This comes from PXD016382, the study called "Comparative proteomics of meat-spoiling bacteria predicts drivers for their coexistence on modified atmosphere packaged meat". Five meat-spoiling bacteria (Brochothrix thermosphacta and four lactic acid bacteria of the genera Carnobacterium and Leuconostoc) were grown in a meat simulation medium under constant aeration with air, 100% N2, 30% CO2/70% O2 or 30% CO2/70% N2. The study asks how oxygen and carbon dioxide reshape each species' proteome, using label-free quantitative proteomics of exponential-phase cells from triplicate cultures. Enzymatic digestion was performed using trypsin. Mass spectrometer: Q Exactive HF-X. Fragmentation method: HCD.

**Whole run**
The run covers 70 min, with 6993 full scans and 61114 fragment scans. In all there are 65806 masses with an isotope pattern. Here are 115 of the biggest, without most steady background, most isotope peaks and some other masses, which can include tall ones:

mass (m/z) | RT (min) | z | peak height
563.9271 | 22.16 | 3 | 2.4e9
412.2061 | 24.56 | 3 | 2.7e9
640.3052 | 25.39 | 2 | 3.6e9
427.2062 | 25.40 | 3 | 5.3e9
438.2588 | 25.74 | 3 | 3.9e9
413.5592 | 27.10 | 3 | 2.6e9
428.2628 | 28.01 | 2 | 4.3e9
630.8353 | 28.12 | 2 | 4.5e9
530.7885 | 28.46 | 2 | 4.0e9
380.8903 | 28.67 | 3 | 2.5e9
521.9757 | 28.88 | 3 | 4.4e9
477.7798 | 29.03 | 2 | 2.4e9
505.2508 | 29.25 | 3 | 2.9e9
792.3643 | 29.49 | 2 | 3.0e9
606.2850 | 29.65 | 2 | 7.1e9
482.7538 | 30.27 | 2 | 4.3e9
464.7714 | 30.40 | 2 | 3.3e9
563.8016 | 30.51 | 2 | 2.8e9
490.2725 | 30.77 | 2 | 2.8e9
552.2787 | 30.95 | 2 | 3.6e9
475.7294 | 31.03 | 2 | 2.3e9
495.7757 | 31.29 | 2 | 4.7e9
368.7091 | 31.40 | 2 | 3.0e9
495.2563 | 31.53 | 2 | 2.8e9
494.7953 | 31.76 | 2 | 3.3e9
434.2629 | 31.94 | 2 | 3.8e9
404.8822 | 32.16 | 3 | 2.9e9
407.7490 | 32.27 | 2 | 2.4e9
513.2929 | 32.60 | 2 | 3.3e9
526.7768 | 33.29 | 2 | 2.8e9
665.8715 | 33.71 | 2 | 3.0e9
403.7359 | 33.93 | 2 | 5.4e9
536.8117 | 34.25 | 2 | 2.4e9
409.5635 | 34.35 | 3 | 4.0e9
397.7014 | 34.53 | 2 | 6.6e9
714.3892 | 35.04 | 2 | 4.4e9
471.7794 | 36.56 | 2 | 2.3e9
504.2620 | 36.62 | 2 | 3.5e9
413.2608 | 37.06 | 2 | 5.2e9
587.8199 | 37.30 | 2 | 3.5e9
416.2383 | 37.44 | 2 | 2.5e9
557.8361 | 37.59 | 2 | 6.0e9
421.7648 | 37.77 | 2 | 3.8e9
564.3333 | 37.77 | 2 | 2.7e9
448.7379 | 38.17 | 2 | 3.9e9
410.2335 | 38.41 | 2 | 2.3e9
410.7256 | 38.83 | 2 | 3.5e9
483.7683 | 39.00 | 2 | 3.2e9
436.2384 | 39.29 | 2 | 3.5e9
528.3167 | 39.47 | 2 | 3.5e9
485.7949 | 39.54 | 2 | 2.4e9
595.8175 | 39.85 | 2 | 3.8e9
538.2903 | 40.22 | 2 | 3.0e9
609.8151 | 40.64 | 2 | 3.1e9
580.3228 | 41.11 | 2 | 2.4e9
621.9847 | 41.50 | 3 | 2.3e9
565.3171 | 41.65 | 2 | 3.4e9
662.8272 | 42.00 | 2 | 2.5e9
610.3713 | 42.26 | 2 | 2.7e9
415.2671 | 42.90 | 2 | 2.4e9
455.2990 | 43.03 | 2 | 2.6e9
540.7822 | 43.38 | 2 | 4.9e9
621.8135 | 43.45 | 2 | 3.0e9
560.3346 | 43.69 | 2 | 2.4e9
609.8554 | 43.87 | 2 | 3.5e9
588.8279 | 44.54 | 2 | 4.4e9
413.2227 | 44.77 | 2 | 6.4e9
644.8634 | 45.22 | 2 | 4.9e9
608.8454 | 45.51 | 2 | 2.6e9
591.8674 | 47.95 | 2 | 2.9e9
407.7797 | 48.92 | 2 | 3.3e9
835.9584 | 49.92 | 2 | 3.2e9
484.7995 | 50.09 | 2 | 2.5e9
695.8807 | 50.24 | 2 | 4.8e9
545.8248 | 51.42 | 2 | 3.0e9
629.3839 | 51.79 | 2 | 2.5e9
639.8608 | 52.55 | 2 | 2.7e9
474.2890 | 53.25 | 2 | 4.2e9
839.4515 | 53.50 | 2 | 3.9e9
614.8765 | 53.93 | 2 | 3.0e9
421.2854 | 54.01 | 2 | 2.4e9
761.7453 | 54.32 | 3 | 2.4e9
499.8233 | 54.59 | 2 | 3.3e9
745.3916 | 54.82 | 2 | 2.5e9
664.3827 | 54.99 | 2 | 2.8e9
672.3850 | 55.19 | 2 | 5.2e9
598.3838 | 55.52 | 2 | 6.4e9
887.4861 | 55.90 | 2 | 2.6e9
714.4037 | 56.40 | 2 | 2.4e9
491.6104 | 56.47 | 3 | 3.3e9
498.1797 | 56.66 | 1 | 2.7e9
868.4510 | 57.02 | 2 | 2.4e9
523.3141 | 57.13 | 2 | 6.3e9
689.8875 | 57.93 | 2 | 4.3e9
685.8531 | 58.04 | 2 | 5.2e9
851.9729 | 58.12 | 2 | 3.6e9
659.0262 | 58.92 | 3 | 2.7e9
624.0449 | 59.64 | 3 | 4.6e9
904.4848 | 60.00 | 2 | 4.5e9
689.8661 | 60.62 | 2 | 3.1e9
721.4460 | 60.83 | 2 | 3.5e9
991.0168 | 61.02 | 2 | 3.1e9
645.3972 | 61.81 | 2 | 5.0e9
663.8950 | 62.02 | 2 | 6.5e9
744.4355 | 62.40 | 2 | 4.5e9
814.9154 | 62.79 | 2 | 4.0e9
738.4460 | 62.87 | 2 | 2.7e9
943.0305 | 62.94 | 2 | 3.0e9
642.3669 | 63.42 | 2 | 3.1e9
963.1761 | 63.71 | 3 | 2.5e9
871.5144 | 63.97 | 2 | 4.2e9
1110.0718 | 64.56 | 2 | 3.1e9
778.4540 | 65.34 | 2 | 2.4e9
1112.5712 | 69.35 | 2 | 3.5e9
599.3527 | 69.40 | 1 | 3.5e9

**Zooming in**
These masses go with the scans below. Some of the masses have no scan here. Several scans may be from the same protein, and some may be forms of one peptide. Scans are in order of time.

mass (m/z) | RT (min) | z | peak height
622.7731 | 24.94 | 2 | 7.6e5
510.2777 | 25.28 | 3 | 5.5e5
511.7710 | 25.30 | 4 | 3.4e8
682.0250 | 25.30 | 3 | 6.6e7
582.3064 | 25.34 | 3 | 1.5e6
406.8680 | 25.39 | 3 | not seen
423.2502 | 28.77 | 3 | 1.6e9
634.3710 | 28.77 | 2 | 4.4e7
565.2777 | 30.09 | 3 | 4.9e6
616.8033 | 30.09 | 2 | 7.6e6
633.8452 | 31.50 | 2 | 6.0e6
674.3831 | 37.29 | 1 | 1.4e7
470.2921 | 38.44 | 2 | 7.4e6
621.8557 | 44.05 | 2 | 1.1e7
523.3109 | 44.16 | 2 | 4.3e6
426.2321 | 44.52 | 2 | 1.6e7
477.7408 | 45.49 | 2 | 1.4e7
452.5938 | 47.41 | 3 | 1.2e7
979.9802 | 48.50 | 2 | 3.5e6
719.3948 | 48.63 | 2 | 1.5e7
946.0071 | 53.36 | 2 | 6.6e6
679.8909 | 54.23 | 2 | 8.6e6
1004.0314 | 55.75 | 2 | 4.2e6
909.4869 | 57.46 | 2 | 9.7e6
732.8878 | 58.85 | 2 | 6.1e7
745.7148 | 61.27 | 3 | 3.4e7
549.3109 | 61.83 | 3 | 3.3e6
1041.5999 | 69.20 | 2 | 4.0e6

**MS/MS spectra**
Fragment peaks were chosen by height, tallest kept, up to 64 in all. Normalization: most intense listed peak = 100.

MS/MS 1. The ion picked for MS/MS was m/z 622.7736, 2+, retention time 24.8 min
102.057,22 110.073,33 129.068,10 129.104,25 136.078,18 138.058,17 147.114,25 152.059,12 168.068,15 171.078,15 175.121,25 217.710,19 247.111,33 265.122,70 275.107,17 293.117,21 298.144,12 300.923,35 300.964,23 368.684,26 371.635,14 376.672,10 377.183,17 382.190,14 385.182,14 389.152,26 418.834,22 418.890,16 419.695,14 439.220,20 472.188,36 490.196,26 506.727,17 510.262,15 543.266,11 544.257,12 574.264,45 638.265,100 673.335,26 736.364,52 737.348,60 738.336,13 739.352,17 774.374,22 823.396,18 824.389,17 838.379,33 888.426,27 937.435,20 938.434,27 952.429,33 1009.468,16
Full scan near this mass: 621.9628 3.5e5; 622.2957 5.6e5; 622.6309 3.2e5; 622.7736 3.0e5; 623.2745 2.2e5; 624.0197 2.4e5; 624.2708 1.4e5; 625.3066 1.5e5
Proposed sequence: EYNTVNM[Oxidation]SDR - 99%
Labelled peaks: 102.057 [a1], 136.078 [immonium Y], 175.121 [y1], 265.122 [a2], 275.107 [b2-H2O], 293.117 [b2], 377.183 [y3], 389.152 [b3-H2O], 419.695 [y7^2], 490.196 [b4-H2O], 574.264 [y5-CH4SO], 638.265 [y5], 673.335 [y6-CH4SO], 838.379 [y7], 888.426 [y8-CH4SO], 952.429 [y8]

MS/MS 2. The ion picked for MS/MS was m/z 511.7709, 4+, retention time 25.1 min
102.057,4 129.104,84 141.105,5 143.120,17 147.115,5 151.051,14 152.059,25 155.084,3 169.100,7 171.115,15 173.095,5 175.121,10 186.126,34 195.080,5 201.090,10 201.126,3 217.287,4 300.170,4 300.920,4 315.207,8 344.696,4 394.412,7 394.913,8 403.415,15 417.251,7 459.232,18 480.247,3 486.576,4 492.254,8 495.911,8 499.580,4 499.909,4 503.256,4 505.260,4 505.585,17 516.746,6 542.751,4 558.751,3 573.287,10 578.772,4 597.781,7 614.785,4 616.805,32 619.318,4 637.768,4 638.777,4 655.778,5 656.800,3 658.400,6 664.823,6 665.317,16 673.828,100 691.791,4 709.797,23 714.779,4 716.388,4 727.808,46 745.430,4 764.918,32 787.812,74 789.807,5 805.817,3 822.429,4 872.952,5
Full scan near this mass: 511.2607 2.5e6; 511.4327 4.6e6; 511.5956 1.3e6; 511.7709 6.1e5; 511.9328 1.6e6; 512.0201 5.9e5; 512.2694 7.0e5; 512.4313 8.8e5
Proposed sequence: VAETDPGIRGDTSSGGTKPAK - 90%
Labelled peaks: 102.057 [immonium E], 129.104 [y1-H2O], 143.120 [a2], 147.115 [y1], 171.115 [b2], 201.126 [y6^3], 315.207 [y3], 658.400 [y7], 716.388 [y15^2], 745.430 [y8], 764.918 [y16^2], 822.429 [y17^2], 872.952 [y18^2]

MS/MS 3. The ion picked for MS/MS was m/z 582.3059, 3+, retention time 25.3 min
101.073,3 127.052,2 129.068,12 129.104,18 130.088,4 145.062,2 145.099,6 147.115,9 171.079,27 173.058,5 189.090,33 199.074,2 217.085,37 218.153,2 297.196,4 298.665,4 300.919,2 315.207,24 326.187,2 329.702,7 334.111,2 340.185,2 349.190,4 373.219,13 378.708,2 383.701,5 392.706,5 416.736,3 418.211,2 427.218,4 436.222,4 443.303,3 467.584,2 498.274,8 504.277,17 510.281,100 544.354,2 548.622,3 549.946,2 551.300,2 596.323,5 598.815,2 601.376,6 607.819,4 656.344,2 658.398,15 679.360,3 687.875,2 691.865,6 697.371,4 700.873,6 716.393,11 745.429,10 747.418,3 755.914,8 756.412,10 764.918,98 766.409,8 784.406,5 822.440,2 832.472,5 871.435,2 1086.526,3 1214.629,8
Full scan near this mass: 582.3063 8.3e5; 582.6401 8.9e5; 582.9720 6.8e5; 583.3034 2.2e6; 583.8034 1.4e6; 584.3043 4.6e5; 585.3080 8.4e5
Against scan 2, this peptide measures about 299.16 Da lighter. The peaks in common include scan 2's y1, y3, y7, y8, y15^2, y16^2 and y17^2.
Proposed sequence: TDPGIRGDTSSGGTKPAK - 99%
Labelled peaks: 127.052 [int(SG-H2O)], 129.104 [y1-H2O], 130.088 [y1-NH3], 145.062 [int(SG)], 147.115 [y1], 173.058 [int(GD)], 189.090 [a2], 199.074 [b2-H2O], 217.085 [b2], 218.153 [y2], 297.196 [y3-H2O], 315.207 [y3], 329.702 [y7^2], 340.185 [b7-H2O^2], 349.190 [b7^2], 373.219 [y8^2], 416.736 [y9^2], 443.303 [y4], 510.281 [y16^3], 544.354 [y5], 548.622 [y17^3], 596.323 [int(PGIRGD)], 601.376 [y6], 658.398 [y7], 679.360 [b7-H2O], 687.875 [y14^2], 697.371 [b7], 716.393 [y15^2], 745.429 [y8], 755.914 [y16-H2O^2], 756.412 [y16-H2O^2 iso1], 764.918 [y16^2], 822.440 [y17^2], 832.472 [y9]

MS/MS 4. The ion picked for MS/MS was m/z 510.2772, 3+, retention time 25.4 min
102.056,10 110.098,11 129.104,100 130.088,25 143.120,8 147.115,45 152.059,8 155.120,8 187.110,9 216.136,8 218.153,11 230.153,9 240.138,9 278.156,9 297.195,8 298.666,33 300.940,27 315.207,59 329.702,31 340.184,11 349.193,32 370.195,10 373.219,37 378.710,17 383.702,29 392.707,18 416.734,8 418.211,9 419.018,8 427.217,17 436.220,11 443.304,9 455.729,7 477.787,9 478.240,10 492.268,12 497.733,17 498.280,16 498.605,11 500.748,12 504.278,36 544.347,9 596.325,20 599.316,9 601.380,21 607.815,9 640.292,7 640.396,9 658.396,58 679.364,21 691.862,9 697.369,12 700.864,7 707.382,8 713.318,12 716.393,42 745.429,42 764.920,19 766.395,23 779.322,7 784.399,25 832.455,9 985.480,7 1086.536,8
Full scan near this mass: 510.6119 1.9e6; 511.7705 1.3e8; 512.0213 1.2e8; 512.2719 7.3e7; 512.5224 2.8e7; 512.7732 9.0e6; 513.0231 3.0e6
Compared with scan 3, this peptide measures about 216.09 Da lighter. The peaks in common include scan 3's y6, y7, y7^2, y8, y8^2, y9, y9^2 and y15^2.
Proposed sequence: PGIRGDTSSGGTKPAK - 90%
Labelled peaks: 129.104 [y1-H2O], 130.088 [y1-NH3], 147.115 [y1], 218.153 [y2], 230.153 [int(TK)], 297.195 [y3-H2O], 298.666 [b6^2], 315.207 [y3], 329.702 [y7^2], 340.184 [b7-H2O^2], 349.193 [b7^2], 373.219 [y8^2], 383.702 [b8-H2O^2], 392.707 [b8^2], 416.734 [y9^2], 427.217 [b9-H2O^2], 436.220 [b9^2], 443.304 [y4], 455.729 [b10-H2O^2], 504.278 [precursor-H2O^3], 544.347 [y5], 596.325 [b6], 601.380 [y6], 607.815 [b13^2], 658.396 [y7], 679.364 [b7-H2O], 691.862 [b15^2], 697.369 [b7], 707.382 [y15-H2O^2], 716.393 [y15^2], 745.429 [y8], 764.920 [precursor^2], 766.395 [b8-H2O], 784.399 [b8], 832.455 [y9], 985.480 [b11], 1086.536 [b12]

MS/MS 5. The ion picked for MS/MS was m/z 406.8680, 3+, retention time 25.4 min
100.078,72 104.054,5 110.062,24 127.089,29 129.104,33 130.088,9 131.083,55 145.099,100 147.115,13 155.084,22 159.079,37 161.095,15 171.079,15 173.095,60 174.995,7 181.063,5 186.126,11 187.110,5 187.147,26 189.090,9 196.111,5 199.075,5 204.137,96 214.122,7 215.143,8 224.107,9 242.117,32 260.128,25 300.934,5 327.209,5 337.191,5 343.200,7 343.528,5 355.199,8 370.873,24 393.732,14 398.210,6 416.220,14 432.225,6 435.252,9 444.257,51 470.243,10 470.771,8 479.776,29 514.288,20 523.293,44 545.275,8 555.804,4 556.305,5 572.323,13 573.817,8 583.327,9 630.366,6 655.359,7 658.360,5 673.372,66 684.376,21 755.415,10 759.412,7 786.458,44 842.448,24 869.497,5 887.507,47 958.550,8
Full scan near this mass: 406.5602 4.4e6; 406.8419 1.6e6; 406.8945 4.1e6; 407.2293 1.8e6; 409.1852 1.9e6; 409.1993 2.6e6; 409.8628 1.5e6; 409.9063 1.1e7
Proposed sequence: ATEPM[Oxidation]TQAPTR - 90%
Labelled peaks: 104.054 [immonium M], 145.099 [a2], 155.084 [b2-H2O], 173.095 [b2], 214.122 [y4-NH3^2], 337.191 [y6^2], 398.210 [int(TQAP)], 444.257 [y4], 572.323 [y5], 655.359 [y6-H2O], 673.372 [y6]
Further peaks fit a co-eluting peptide: ATSATLTRPDGK, charge 3, m/z 406.56; its peaks: 147.115 [y1], 204.137 [y2], 260.128 [b3], 416.220 [y4], 786.458 [y7], 887.507 [y8], 958.550 [y9]

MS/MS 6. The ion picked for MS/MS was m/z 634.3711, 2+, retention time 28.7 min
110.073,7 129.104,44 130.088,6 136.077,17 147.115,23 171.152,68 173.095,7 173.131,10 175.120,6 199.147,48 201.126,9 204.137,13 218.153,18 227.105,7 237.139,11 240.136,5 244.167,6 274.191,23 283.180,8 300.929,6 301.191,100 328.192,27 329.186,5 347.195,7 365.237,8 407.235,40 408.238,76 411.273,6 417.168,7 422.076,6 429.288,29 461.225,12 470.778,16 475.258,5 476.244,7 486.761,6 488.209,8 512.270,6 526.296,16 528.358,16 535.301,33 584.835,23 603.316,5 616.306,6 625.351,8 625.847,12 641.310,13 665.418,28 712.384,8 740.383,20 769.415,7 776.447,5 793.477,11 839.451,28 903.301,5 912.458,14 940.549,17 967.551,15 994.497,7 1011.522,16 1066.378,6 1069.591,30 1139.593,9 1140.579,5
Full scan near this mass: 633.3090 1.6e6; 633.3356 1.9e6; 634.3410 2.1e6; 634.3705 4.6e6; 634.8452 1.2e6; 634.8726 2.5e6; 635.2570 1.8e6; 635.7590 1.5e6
Proposed sequence: VVEFQHVKPGK - 99%
Labelled peaks: 110.073 [immonium H], 129.104 [y1-H2O], 130.088 [y1-NH3], 147.115 [y1], 171.152 [a2], 199.147 [b2], 204.137 [y2], 237.139 [int(HV)], 283.180 [y3-H2O], 301.191 [y3], 328.192 [b3], 365.237 [int(HVK)], 429.288 [y4], 470.778 [y8^2], 475.258 [b4], 512.270 [int(FQHV)], 526.296 [y9-H2O^2], 528.358 [y5], 535.301 [y9^2], 584.835 [y10^2], 665.418 [y6], 712.384 [a6], 740.383 [b6], 776.447 [y7-NH3], 793.477 [y7], 839.451 [b7], 940.549 [y8], 967.551 [b8], 1069.591 [y9]

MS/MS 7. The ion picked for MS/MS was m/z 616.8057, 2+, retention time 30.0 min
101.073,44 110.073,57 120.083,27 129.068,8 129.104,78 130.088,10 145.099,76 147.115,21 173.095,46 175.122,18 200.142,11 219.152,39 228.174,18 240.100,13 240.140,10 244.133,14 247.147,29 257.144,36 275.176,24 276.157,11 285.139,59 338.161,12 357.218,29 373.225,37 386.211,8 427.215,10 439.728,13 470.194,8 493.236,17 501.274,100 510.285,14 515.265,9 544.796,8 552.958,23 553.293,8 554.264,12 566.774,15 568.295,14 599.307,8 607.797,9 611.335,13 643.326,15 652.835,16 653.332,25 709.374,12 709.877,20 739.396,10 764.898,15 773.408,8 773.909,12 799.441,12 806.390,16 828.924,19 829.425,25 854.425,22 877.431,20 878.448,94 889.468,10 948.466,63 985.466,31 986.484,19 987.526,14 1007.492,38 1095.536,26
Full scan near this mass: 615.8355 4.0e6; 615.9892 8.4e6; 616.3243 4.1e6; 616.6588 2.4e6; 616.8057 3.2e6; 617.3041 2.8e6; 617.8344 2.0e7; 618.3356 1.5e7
Proposed sequence: HFAAYGAPEGGR - 99%
Labelled peaks: 110.073 [immonium H], 120.083 [immonium F], 175.122 [y1], 257.144 [a2], 285.139 [b2], 427.215 [b4], 515.265 [y5], 568.295 [y6-H2O], 607.797 [precursor-H2O^2], 643.326 [y7], 806.390 [y8], 877.431 [y9], 948.466 [y10], 1095.536 [y11]

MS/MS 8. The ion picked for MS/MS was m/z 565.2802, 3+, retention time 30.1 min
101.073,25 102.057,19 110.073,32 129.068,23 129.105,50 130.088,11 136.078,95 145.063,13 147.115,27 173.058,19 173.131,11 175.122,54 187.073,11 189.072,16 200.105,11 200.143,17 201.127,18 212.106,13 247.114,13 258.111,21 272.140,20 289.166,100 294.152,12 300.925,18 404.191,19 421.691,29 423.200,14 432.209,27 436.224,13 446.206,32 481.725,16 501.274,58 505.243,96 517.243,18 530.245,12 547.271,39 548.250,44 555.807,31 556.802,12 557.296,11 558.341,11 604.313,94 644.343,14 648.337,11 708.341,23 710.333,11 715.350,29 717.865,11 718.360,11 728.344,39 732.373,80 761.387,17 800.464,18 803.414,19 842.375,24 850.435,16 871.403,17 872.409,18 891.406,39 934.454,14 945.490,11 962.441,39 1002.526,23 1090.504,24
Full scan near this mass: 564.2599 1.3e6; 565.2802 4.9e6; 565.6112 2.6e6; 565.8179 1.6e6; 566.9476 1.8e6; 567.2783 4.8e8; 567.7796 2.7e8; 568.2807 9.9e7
Proposed sequence: DGSTRPNYAQVTDNR - 90%
Labelled peaks: 101.073 [immonium Q], 136.078 [immonium Y], 145.063 [a2], 173.058 [b2], 173.131 [int(VT-CO)], 175.122 [y1], 200.105 [int(AQ)], 201.127 [int(VT)], 212.106 [int(PN)], 272.140 [y2-NH3], 289.166 [y2], 294.152 [y5-NH3^2], 404.191 [y3], 446.206 [b8^2], 481.725 [b9^2], 505.243 [y4], 517.243 [b5], 604.313 [y5], 710.333 [b7-H2O], 715.350 [y6-NH3], 717.865 [y12^2], 728.344 [b7], 732.373 [y6], 761.387 [y13^2], 803.414 [y7], 891.406 [b8], 934.454 [a9], 962.441 [b9], 1090.504 [b10]

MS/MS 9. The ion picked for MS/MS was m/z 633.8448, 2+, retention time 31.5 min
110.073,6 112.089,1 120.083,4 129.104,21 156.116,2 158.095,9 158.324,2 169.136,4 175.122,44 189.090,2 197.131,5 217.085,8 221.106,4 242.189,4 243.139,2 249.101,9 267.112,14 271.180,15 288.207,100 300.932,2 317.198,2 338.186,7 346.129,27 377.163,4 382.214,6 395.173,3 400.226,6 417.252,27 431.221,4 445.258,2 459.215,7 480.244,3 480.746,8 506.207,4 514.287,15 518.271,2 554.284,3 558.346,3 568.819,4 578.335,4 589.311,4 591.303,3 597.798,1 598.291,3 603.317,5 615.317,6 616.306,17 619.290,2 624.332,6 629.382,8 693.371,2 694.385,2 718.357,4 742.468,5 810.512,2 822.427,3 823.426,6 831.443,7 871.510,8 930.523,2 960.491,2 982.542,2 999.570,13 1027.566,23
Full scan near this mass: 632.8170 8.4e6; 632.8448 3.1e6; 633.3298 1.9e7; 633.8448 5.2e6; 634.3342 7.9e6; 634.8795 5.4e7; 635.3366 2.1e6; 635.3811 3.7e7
Proposed sequence: EHQEIALQAAR isolated at M+1 - 99%
Labelled peaks: 110.073 [immonium H], 112.089 [immonium R-NH3], 158.095 [y1-NH3], 175.122 [y1], 249.101 [b2-H2O], 267.112 [b2], 317.198 [y3], 377.163 [b3-H2O], 395.173 [b3], 445.258 [y4], 506.207 [b4-H2O], 558.346 [y5], 568.819 [y10^2], 619.290 [b5-H2O], 624.332 [precursor-H2O^2], 629.382 [y6], 742.468 [y7], 871.510 [y8], 982.542 [y9-NH3], 999.570 [y9]

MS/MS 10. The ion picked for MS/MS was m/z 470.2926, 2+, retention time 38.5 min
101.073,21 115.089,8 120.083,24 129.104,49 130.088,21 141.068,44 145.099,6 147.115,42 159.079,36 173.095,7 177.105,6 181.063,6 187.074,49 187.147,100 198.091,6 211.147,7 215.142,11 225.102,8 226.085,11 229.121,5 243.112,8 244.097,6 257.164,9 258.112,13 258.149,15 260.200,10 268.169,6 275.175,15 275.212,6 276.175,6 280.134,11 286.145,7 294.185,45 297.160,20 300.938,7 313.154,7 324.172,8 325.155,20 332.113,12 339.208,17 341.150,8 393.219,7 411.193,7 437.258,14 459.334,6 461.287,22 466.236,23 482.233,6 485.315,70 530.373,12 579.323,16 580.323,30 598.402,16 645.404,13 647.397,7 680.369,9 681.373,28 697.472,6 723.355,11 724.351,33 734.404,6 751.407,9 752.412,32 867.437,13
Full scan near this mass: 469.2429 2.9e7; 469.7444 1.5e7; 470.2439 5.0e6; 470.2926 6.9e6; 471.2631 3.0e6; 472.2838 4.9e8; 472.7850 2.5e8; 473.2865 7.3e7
Proposed sequence: QNVLPLQK - 99%
Labelled peaks: 101.073 [a1], 129.104 [y1-H2O], 130.088 [y1-NH3], 147.115 [y1], 225.102 [b2-H2O], 226.085 [b2-NH3], 243.112 [b2], 257.164 [y2-H2O], 258.149 [y2-NH3], 275.175 [y2], 324.172 [b3-H2O], 325.155 [b3-NH3], 339.208 [int(PLQ)], 437.258 [b4-H2O], 461.287 [precursor-H2O^2], 485.315 [y4], 598.402 [y5], 647.397 [b6-H2O], 697.472 [y6]

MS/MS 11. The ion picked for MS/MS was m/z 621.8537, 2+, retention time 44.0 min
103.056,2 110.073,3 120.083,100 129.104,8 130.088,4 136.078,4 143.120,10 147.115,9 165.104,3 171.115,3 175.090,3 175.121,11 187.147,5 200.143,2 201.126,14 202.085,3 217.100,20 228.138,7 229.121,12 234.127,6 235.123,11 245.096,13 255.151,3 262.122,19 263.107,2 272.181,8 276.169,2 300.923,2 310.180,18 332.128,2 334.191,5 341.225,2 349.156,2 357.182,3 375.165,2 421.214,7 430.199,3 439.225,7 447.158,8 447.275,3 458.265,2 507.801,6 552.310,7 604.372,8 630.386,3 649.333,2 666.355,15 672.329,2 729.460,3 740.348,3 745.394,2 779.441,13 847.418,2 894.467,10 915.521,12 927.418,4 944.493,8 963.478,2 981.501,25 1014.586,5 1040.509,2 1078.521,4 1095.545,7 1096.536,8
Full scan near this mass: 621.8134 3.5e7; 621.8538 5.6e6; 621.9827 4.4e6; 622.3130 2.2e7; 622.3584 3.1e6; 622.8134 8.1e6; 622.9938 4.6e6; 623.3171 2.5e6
Proposed sequence: DIVGEVVRPMK - 90%
Labelled peaks: 129.104 [y1-H2O], 130.088 [y1-NH3], 147.115 [y1], 201.126 [a2], 229.121 [b2], 310.180 [b3-H2O], 458.265 [y8^2], 507.801 [y9^2], 630.386 [y5], 729.460 [y6], 915.521 [y8], 1014.586 [y9]
Further peaks fit a co-eluting peptide: FNSDINLEYK, charge 2, m/z 621.81; its peaks: 262.122 [b2], 349.156 [b3], 439.225 [y3], 552.310 [y4], 666.355 [y5], 779.441 [y6], 894.467 [y7], 981.501 [y8], 1095.545 [y9]

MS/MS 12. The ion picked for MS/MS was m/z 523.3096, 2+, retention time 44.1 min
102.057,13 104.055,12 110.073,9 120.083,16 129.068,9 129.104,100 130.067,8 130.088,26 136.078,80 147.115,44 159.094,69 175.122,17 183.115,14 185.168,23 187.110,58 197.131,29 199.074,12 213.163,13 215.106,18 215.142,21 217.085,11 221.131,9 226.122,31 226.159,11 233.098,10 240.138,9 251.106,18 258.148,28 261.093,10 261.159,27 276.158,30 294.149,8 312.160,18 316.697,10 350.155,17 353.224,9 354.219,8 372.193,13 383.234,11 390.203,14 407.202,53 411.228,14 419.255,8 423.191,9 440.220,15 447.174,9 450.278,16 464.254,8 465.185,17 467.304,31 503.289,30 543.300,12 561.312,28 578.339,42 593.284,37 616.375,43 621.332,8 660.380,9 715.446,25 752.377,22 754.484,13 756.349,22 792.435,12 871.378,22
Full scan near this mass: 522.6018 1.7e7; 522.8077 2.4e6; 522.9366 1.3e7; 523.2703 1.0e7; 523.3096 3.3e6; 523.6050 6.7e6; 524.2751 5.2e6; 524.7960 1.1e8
Proposed sequence: ESIVLLENK isolated at M+1 - 99%
Labelled peaks: 102.057 [a1], 129.104 [y1-H2O], 130.088 [y1-NH3], 147.115 [y1], 199.074 [b2-H2O], 217.085 [b2], 261.159 [y2], 312.160 [b3-H2O], 372.193 [y3-H2O], 390.203 [y3], 411.228 [b4-H2O], 503.289 [y4], 616.375 [y5], 715.446 [y6]

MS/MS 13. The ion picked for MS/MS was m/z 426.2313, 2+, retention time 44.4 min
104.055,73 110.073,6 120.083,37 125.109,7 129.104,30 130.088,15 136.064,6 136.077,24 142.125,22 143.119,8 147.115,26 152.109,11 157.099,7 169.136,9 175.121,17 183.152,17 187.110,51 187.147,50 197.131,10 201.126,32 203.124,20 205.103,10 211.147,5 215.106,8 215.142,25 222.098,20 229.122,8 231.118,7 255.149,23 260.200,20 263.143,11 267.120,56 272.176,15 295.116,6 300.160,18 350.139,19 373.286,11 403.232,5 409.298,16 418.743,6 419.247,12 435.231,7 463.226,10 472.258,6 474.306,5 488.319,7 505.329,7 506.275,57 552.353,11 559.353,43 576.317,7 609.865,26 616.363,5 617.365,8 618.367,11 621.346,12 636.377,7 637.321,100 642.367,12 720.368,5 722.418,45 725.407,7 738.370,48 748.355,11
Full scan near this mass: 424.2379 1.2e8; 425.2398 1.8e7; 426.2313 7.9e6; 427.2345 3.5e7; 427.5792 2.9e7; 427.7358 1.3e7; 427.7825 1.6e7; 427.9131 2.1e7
Proposed sequence: LTMSFPR - 99%
Labelled peaks: 104.055 [immonium M], 120.083 [immonium F], 175.121 [y1], 187.147 [a2], 197.131 [b2-H2O], 215.142 [b2], 255.149 [y2-NH3], 272.176 [y2], 419.247 [y3], 506.275 [y4], 637.321 [y5], 738.370 [y6]

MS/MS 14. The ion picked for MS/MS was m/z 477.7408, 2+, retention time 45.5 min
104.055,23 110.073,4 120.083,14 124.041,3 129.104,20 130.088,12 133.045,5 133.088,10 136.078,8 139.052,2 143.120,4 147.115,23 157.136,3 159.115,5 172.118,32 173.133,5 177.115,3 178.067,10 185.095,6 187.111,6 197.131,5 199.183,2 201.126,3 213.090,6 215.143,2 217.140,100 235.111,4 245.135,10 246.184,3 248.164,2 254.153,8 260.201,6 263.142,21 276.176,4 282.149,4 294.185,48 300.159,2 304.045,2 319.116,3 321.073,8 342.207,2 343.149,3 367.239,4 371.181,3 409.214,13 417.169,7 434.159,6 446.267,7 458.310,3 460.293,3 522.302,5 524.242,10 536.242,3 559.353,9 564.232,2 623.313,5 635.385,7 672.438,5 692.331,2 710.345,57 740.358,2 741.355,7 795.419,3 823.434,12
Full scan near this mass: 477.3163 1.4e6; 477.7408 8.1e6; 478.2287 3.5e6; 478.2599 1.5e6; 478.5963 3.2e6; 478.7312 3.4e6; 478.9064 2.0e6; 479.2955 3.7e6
Proposed sequence: MISVN[Deamidated]DFK - 99%
Labelled peaks: 104.055 [immonium M], 120.083 [immonium F], 129.104 [y1-H2O], 130.088 [y1-NH3], 147.115 [y1], 159.115 [int(SV-CO)], 187.111 [int(SV)], 201.126 [int(IS)], 217.140 [a2], 245.135 [b2], 276.176 [y2-H2O], 294.185 [y2], 409.214 [y3], 417.169 [int(SVN[Deamidated]D)], 524.242 [y4], 623.313 [y5], 692.331 [y6-H2O], 710.345 [y6], 823.434 [y7]

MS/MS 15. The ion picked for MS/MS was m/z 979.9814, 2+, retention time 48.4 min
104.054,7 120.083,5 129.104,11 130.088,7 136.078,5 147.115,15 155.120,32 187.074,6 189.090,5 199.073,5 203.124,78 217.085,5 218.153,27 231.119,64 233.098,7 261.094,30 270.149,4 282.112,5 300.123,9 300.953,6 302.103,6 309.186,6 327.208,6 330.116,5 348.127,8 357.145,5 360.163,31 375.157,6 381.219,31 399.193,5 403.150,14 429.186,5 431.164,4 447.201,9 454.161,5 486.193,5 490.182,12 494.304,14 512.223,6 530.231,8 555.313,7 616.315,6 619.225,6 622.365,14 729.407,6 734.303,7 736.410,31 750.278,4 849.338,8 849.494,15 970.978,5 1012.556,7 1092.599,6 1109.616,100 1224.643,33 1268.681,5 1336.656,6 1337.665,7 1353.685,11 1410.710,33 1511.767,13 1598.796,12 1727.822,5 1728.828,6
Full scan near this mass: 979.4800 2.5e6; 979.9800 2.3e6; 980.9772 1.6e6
Proposed sequence: VMESTGEDPYLNQLYAK isolated at M+1 - 99%
Labelled peaks: 104.054 [immonium M], 129.104 [y1-H2O], 130.088 [y1-NH3], 136.078 [immonium Y], 147.115 [y1], 187.074 [int(GE)], 189.090 [int(ST)], 199.073 [int(ES-H2O)], 203.124 [a2], 217.085 [int(ES)], 218.153 [y2], 231.119 [b2], 233.098 [int(ME-CO)], 261.094 [int(ME)], 302.103 [int(GED)], 330.116 [int(MES-H2O)], 348.127 [int(MES)], 360.163 [b3], 375.157 [int(ESTG)], 381.219 [y3], 403.150 [int(TGED)], 429.186 [b4-H2O], 447.201 [b4], 494.304 [y4], 530.231 [b5-H2O], 555.313 [y9^2], 616.315 [int(PYLNQ)], 622.365 [y5], 729.407 [int(PYLNQL)], 736.410 [y6], 849.338 [b8], 849.494 [y7], 1012.556 [y8], 1092.599 [y9-NH3], 1109.616 [y9], 1224.643 [y10], 1336.656 [y11-NH3], 1337.665 [y11-NH3 iso1], 1353.685 [y11], 1410.710 [y12], 1511.767 [y13], 1598.796 [y14], 1727.822 [y15], 1728.828 [y15 iso1]

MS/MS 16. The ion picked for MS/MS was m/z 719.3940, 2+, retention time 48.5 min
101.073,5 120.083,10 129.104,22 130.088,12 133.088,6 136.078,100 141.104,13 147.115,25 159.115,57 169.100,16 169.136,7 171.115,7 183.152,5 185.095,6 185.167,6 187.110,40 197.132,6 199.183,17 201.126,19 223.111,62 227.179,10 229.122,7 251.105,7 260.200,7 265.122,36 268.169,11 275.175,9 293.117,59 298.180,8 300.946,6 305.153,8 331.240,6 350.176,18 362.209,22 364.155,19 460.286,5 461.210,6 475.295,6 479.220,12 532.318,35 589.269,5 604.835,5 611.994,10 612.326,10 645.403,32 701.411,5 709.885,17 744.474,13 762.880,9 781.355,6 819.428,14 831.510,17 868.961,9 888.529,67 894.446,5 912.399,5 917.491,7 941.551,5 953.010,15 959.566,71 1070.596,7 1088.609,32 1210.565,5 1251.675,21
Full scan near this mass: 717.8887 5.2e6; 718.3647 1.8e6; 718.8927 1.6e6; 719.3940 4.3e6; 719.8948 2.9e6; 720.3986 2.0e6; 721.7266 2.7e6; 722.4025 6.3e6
Proposed sequence: SVYEAGSVLGLSGAK - 99%
Labelled peaks: 129.104 [y1-H2O], 130.088 [y1-NH3], 136.078 [immonium Y], 147.115 [y1], 159.115 [a2], 169.100 [b2-H2O], 171.115 [int(LG)], 187.110 [b2], 201.126 [y2-NH3], 265.122 [int(YE-CO)], 275.175 [y3], 293.117 [int(YE)], 350.176 [b3], 362.209 [y4], 364.155 [int(YEA)], 461.210 [b4-H2O], 475.295 [y5], 479.220 [b4], 532.318 [y6], 589.269 [b6-H2O], 645.403 [y7], 744.474 [y8], 831.510 [y9], 888.529 [y10], 941.551 [y11-H2O], 959.566 [y11], 1070.596 [y12-H2O], 1088.609 [y12], 1251.675 [y13]

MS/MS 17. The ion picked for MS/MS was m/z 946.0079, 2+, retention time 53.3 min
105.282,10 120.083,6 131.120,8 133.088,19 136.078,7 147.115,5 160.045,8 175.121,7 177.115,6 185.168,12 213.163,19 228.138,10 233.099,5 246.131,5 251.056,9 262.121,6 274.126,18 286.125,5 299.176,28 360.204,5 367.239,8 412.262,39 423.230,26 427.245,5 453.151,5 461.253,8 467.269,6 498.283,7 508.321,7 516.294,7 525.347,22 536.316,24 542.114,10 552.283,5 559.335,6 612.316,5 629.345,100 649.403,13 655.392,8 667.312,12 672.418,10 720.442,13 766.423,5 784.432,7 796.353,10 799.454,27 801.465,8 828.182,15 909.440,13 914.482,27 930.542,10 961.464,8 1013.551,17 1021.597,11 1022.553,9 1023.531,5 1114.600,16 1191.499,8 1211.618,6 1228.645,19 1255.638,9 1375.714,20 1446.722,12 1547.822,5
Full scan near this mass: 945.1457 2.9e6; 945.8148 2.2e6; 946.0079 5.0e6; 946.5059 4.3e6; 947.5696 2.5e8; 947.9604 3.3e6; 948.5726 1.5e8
Proposed sequence: LVMTAFNTVDGIPATANR - 99%
Labelled peaks: 120.083 [immonium F], 175.121 [y1], 185.168 [a2], 213.163 [b2], 360.204 [y3], 427.245 [b4-H2O], 461.253 [y4], 498.283 [b5-H2O], 516.294 [b5], 612.316 [y6-NH3], 629.345 [y6], 799.454 [y8], 914.482 [y9], 1013.551 [y10], 1114.600 [y11], 1211.618 [y12-NH3], 1228.645 [y12], 1375.714 [y13]

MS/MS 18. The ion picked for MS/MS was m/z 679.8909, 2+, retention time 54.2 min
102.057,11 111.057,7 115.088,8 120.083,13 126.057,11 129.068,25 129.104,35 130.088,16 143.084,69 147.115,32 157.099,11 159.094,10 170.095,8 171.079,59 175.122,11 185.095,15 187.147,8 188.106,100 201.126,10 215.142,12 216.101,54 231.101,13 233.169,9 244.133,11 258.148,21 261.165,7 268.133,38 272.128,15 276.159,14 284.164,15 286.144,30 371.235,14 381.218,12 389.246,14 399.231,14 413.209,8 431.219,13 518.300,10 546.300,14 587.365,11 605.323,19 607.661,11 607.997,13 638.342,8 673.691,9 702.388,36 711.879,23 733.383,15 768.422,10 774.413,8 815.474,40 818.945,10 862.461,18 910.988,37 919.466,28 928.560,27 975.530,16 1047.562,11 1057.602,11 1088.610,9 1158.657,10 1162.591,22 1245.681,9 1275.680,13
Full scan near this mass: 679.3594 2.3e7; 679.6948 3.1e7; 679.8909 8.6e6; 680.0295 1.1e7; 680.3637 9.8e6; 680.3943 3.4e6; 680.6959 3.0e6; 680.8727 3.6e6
Proposed sequence: ISTELIDEAVLR - 99%
Labelled peaks: 102.057 [immonium E], 175.122 [y1], 201.126 [b2], 284.164 [b3-H2O], 399.231 [y7-H2O^2], 413.209 [b4-H2O], 431.219 [b4], 587.365 [y5], 702.388 [y6], 815.474 [y7], 928.560 [y8], 1057.602 [y9], 1158.657 [y10], 1245.681 [y11]

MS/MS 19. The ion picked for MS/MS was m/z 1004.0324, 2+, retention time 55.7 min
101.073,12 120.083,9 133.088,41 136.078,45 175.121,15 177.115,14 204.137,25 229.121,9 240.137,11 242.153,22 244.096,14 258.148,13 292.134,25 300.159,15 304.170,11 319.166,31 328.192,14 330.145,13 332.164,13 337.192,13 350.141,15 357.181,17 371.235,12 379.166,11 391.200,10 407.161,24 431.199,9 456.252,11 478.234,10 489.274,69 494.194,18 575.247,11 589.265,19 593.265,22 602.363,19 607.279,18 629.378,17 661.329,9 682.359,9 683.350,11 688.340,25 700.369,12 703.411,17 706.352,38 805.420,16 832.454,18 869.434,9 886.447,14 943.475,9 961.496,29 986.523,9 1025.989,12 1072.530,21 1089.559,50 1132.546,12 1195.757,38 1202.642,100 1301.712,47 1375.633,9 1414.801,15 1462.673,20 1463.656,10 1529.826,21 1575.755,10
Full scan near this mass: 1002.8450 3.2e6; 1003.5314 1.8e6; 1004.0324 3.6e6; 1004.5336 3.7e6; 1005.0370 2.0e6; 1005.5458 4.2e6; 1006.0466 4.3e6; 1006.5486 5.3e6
Proposed sequence: VSYQDLVIQEETIGLDGK - 99%
Labelled peaks: 101.073 [immonium Q], 136.078 [immonium Y], 204.137 [y2], 229.121 [int(DL)], 242.153 [int(IQ)], 244.096 [int(QD)], 292.134 [int(YQ)], 319.166 [y3], 328.192 [int(DLV)], 332.164 [b3-H2O], 357.181 [int(QDL)], 379.166 [int(SYQ)], 407.161 [int(YQD)], 456.252 [int(QDLV)], 478.234 [b4], 489.274 [y5], 494.194 [int(SYQD)], 593.265 [b5], 602.363 [y6], 688.340 [b6-H2O], 703.411 [y7], 706.352 [b6], 805.420 [b7], 832.454 [y8], 961.496 [y9], 1072.530 [y10-NH3], 1089.559 [y10], 1202.642 [y11], 1301.712 [y12], 1414.801 [y13], 1529.826 [y14]

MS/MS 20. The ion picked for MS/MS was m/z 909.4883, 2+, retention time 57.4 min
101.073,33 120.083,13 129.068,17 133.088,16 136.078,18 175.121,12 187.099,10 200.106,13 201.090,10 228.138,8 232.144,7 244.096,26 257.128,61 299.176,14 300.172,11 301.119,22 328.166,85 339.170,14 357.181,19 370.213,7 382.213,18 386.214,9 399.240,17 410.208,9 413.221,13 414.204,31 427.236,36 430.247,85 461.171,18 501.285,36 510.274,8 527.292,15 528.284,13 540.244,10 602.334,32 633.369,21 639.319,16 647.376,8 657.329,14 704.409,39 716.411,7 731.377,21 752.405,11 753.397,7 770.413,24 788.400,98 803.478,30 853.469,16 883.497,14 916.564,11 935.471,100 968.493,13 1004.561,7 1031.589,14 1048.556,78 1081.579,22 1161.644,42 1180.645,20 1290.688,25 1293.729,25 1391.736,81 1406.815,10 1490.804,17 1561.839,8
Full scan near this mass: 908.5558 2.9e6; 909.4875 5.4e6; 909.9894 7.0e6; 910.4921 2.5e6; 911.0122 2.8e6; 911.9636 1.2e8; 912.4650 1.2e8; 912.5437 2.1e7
Proposed sequence: GAQAVTEILFGETAPTGR - 99%
Labelled peaks: 101.073 [a2], 120.083 [immonium F], 129.068 [b2], 175.121 [y1], 200.106 [int(AQ)], 232.144 [y2], 257.128 [b3], 299.176 [int(QAV)], 300.172 [a4], 328.166 [b4], 370.213 [int(AQAV)], 399.240 [a5], 410.208 [b5-NH3], 413.221 [y4-NH3], 427.236 [b5], 430.247 [y4], 501.285 [y5], 510.274 [b6-H2O], 528.284 [b6], 602.334 [y6], 639.319 [b7-H2O], 657.329 [b7], 731.377 [y7], 752.405 [b8-H2O], 770.413 [b8], 788.400 [y8], 883.497 [b9], 935.471 [y9], 1048.556 [y10], 1161.644 [y11], 1290.688 [y12], 1391.736 [y13], 1490.804 [y14], 1561.839 [y15]

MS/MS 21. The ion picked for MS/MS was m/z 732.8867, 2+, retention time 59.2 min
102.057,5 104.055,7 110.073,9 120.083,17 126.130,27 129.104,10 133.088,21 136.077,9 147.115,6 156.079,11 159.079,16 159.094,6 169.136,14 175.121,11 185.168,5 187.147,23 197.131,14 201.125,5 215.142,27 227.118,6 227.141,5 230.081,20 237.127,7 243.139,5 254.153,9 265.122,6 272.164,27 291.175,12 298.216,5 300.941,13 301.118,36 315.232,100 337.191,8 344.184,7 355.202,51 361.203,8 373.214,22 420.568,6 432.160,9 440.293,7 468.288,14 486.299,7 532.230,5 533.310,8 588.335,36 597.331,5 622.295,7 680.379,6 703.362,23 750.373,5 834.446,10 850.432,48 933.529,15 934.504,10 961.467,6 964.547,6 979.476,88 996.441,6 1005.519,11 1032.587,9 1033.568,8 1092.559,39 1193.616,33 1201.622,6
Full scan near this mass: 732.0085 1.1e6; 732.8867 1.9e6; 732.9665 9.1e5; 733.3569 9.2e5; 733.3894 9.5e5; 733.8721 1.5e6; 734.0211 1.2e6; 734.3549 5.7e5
Proposed sequence: TGLTIEFDGGIWR - 99%
Labelled peaks: 102.057 [immonium E], 120.083 [immonium F], 159.079 [b2], 159.094 [immonium W], 175.121 [y1], 187.147 [int(LT-CO)], 197.131 [int(LT-H2O)], 215.142 [int(LT)], 230.081 [int(DGG)], 243.139 [int(IE)], 254.153 [b3-H2O], 272.164 [b3], 344.184 [int(TIE)], 355.202 [b4-H2O], 361.203 [y2], 373.214 [b4], 468.288 [b5-H2O], 486.299 [b5], 588.335 [y5], 597.331 [b6-H2O], 703.362 [y6], 850.432 [y7], 961.467 [y8-H2O], 979.476 [y8], 1092.559 [y9], 1193.616 [y10]

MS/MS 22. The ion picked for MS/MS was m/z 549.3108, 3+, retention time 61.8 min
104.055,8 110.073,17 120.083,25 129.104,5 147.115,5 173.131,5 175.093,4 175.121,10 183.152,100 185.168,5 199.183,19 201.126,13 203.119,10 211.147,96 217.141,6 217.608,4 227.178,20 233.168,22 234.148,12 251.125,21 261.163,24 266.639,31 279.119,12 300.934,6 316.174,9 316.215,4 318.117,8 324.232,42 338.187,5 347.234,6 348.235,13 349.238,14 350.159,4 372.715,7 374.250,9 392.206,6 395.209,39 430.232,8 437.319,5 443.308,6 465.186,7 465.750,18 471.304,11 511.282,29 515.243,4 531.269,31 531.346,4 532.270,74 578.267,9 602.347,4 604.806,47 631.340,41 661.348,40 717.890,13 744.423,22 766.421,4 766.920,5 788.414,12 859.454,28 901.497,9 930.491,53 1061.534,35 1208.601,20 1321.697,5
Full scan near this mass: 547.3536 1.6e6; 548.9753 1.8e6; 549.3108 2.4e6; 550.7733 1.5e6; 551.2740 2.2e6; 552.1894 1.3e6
Proposed sequence: IPLLFMADIVHGYR isolated at M+1 - 99%
Labelled peaks: 104.055 [immonium M], 110.073 [immonium H], 120.083 [immonium F], 175.121 [y1], 183.152 [a2], 199.183 [int(LL-CO)], 211.147 [b2], 227.178 [int(LL)], 233.168 [int(LF-CO)], 251.125 [int(FM-CO)], 261.163 [int(LF)], 266.639 [y4^2], 279.119 [int(FM)], 316.174 [y5^2], 318.117 [int(MAD)], 324.232 [b3], 338.187 [y2], 350.159 [int(FMA)], 372.715 [y6^2], 374.250 [int(LLF)], 392.206 [int(LFM)], 395.209 [y3], 430.232 [y7^2], 437.319 [b4], 465.186 [int(FMAD)], 465.750 [y8^2], 471.304 [int(PLLF)], 511.282 [y13^3], 515.243 [y4-NH3], 531.269 [y9^2], 532.270 [y4], 602.347 [int(PLLFM)], 604.806 [y10^2], 631.340 [y5], 661.348 [y11^2], 717.890 [y12^2], 744.423 [y6], 766.421 [y13^2], 766.920 [y13^2 iso1], 859.454 [y7], 901.497 [b8], 930.491 [y8], 1061.534 [y9], 1208.601 [y10], 1321.697 [y11]

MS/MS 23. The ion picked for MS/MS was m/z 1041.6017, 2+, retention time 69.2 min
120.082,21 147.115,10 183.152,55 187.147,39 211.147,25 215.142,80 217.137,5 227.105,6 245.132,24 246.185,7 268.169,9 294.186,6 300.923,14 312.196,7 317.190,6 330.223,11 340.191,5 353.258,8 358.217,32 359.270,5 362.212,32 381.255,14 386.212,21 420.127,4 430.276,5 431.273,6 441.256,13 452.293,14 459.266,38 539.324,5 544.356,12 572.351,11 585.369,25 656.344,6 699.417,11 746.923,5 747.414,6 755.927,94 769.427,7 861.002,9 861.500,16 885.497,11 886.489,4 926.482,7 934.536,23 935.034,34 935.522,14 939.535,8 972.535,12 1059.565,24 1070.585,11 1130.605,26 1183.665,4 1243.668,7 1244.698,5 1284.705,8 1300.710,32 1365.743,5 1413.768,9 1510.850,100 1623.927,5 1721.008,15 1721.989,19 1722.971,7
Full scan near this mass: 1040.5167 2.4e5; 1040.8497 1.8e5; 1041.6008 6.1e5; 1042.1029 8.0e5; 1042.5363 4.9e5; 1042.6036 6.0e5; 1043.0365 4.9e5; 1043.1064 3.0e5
Proposed sequence: TIFPIPLGLASSWNPELVK - 99%
Labelled peaks: 120.082 [immonium F], 147.115 [y1], 183.152 [int(PI-CO)], 187.147 [a2], 211.147 [int(PI)], 215.142 [b2], 217.137 [int(FP-CO)], 227.105 [int(PE)], 245.132 [int(FP)], 246.185 [y2], 268.169 [int(PLG)], 340.191 [int(PEL)], 358.217 [int(IFP)], 359.270 [y3], 362.212 [b3], 381.255 [int(IPLG)], 431.273 [a4], 441.256 [b4-H2O], 452.293 [int(PLGLA)], 459.266 [b4], 539.324 [int(PLGLAS)], 544.356 [a5], 572.351 [b5], 585.369 [y5], 699.417 [y6], 746.923 [y14-H2O^2], 747.414 [y14-NH3^2], 755.927 [y14^2], 861.002 [y16^2], 861.500 [y16^2 iso1], 885.497 [y7], 934.536 [y17^2], 935.034 [y17^2 iso1], 972.535 [y8], 1059.565 [y9], 1130.605 [y10], 1243.668 [y11], 1300.710 [y12], 1510.850 [y14], 1623.927 [y15], 1721.008 [y16]

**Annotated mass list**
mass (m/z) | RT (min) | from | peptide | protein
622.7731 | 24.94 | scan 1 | EYNTVNM[Oxidation]SDR | beta-glucosidase (A0A7Z8D0C9)
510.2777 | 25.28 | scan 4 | PGIRGDTSSGGTKPAK | efp
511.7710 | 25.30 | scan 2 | VAETDPGIRGDTSSGGTKPAK | efp
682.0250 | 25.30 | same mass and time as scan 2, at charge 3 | VAETDPGIRGDTSSGGTKPAK | efp
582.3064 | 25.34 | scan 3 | TDPGIRGDTSSGGTKPAK | efp
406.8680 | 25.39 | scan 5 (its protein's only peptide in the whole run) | ATEPM[Oxidation]TQAPTR | aspS (rests on one peptide)
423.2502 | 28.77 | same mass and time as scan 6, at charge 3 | VVEFQHVKPGK | efp
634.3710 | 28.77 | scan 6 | VVEFQHVKPGK | efp
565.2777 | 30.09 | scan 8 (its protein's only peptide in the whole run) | DGSTRPNYAQVTDNR | WxL domain-containing protein (A0A2R8A4Z1) (rests on one peptide)
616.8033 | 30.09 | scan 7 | HFAAYGAPEGGR | beta-glucosidase (A0A7Z8D0C9)
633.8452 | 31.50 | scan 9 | EHQEIALQAAR isolated at M+1 | beta-glucosidase (A0A7Z8D0C9)
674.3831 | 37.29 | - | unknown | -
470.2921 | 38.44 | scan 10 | QNVLPLQK | beta-glucosidase (A0A7Z8D0C9)
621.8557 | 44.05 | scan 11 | DIVGEVVRPMK | beta-glucosidase (A0A7Z8D0C9)
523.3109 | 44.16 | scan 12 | ESIVLLENK isolated at M+1 | beta-glucosidase (A0A7Z8D0C9)
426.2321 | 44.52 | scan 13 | LTMSFPR | beta-glucosidase (A0A7Z8D0C9)
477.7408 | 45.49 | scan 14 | MISVN[Deamidated]DFK | efp
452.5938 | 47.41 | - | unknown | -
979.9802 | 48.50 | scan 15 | VMESTGEDPYLNQLYAK isolated at M+1 | beta-glucosidase (A0A7Z8D0C9)
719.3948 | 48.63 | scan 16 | SVYEAGSVLGLSGAK | beta-glucosidase (A0A7Z8D0C9)
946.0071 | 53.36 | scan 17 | LVMTAFNTVDGIPATANR | beta-glucosidase (A0A7Z8D0C9)
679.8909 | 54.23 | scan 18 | ISTELIDEAVLR | beta-glucosidase (A0A7Z8D0C9)
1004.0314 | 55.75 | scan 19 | VSYQDLVIQEETIGLDGK | beta-glucosidase (A0A7Z8D0C9)
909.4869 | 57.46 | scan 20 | GAQAVTEILFGETAPTGR | beta-glucosidase (A0A7Z8D0C9)
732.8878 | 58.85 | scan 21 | TGLTIEFDGGIWR | efp
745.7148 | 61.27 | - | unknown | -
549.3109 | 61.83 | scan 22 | IPLLFMADIVHGYR isolated at M+1 | beta-glucosidase (A0A7Z8D0C9)
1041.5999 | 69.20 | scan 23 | TIFPIPLGLASSWNPELVK | beta-glucosidase (A0A7Z8D0C9)

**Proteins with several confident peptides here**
- Scans 1, 7, 9, 10, 11, 12, 13, 15, 16, 17, 18, 19, 20, 22 and 23: 15 peptides of beta-glucosidase (CKN69_05180, A0A7Z8D0C9). These scans cover residues 50-64, 81-113, 147-163, 186-207, 227-244, 314-325, 356-383, 527-551, 602-619 and 644-654 of its 717 residues.
- Scans 2, 3, 4, 6, 14 and 21: 6 peptides of Elongation factor P (efp, A0A2R8A278). These scans cover residues 1-32 and 133-153 of its 185 residues.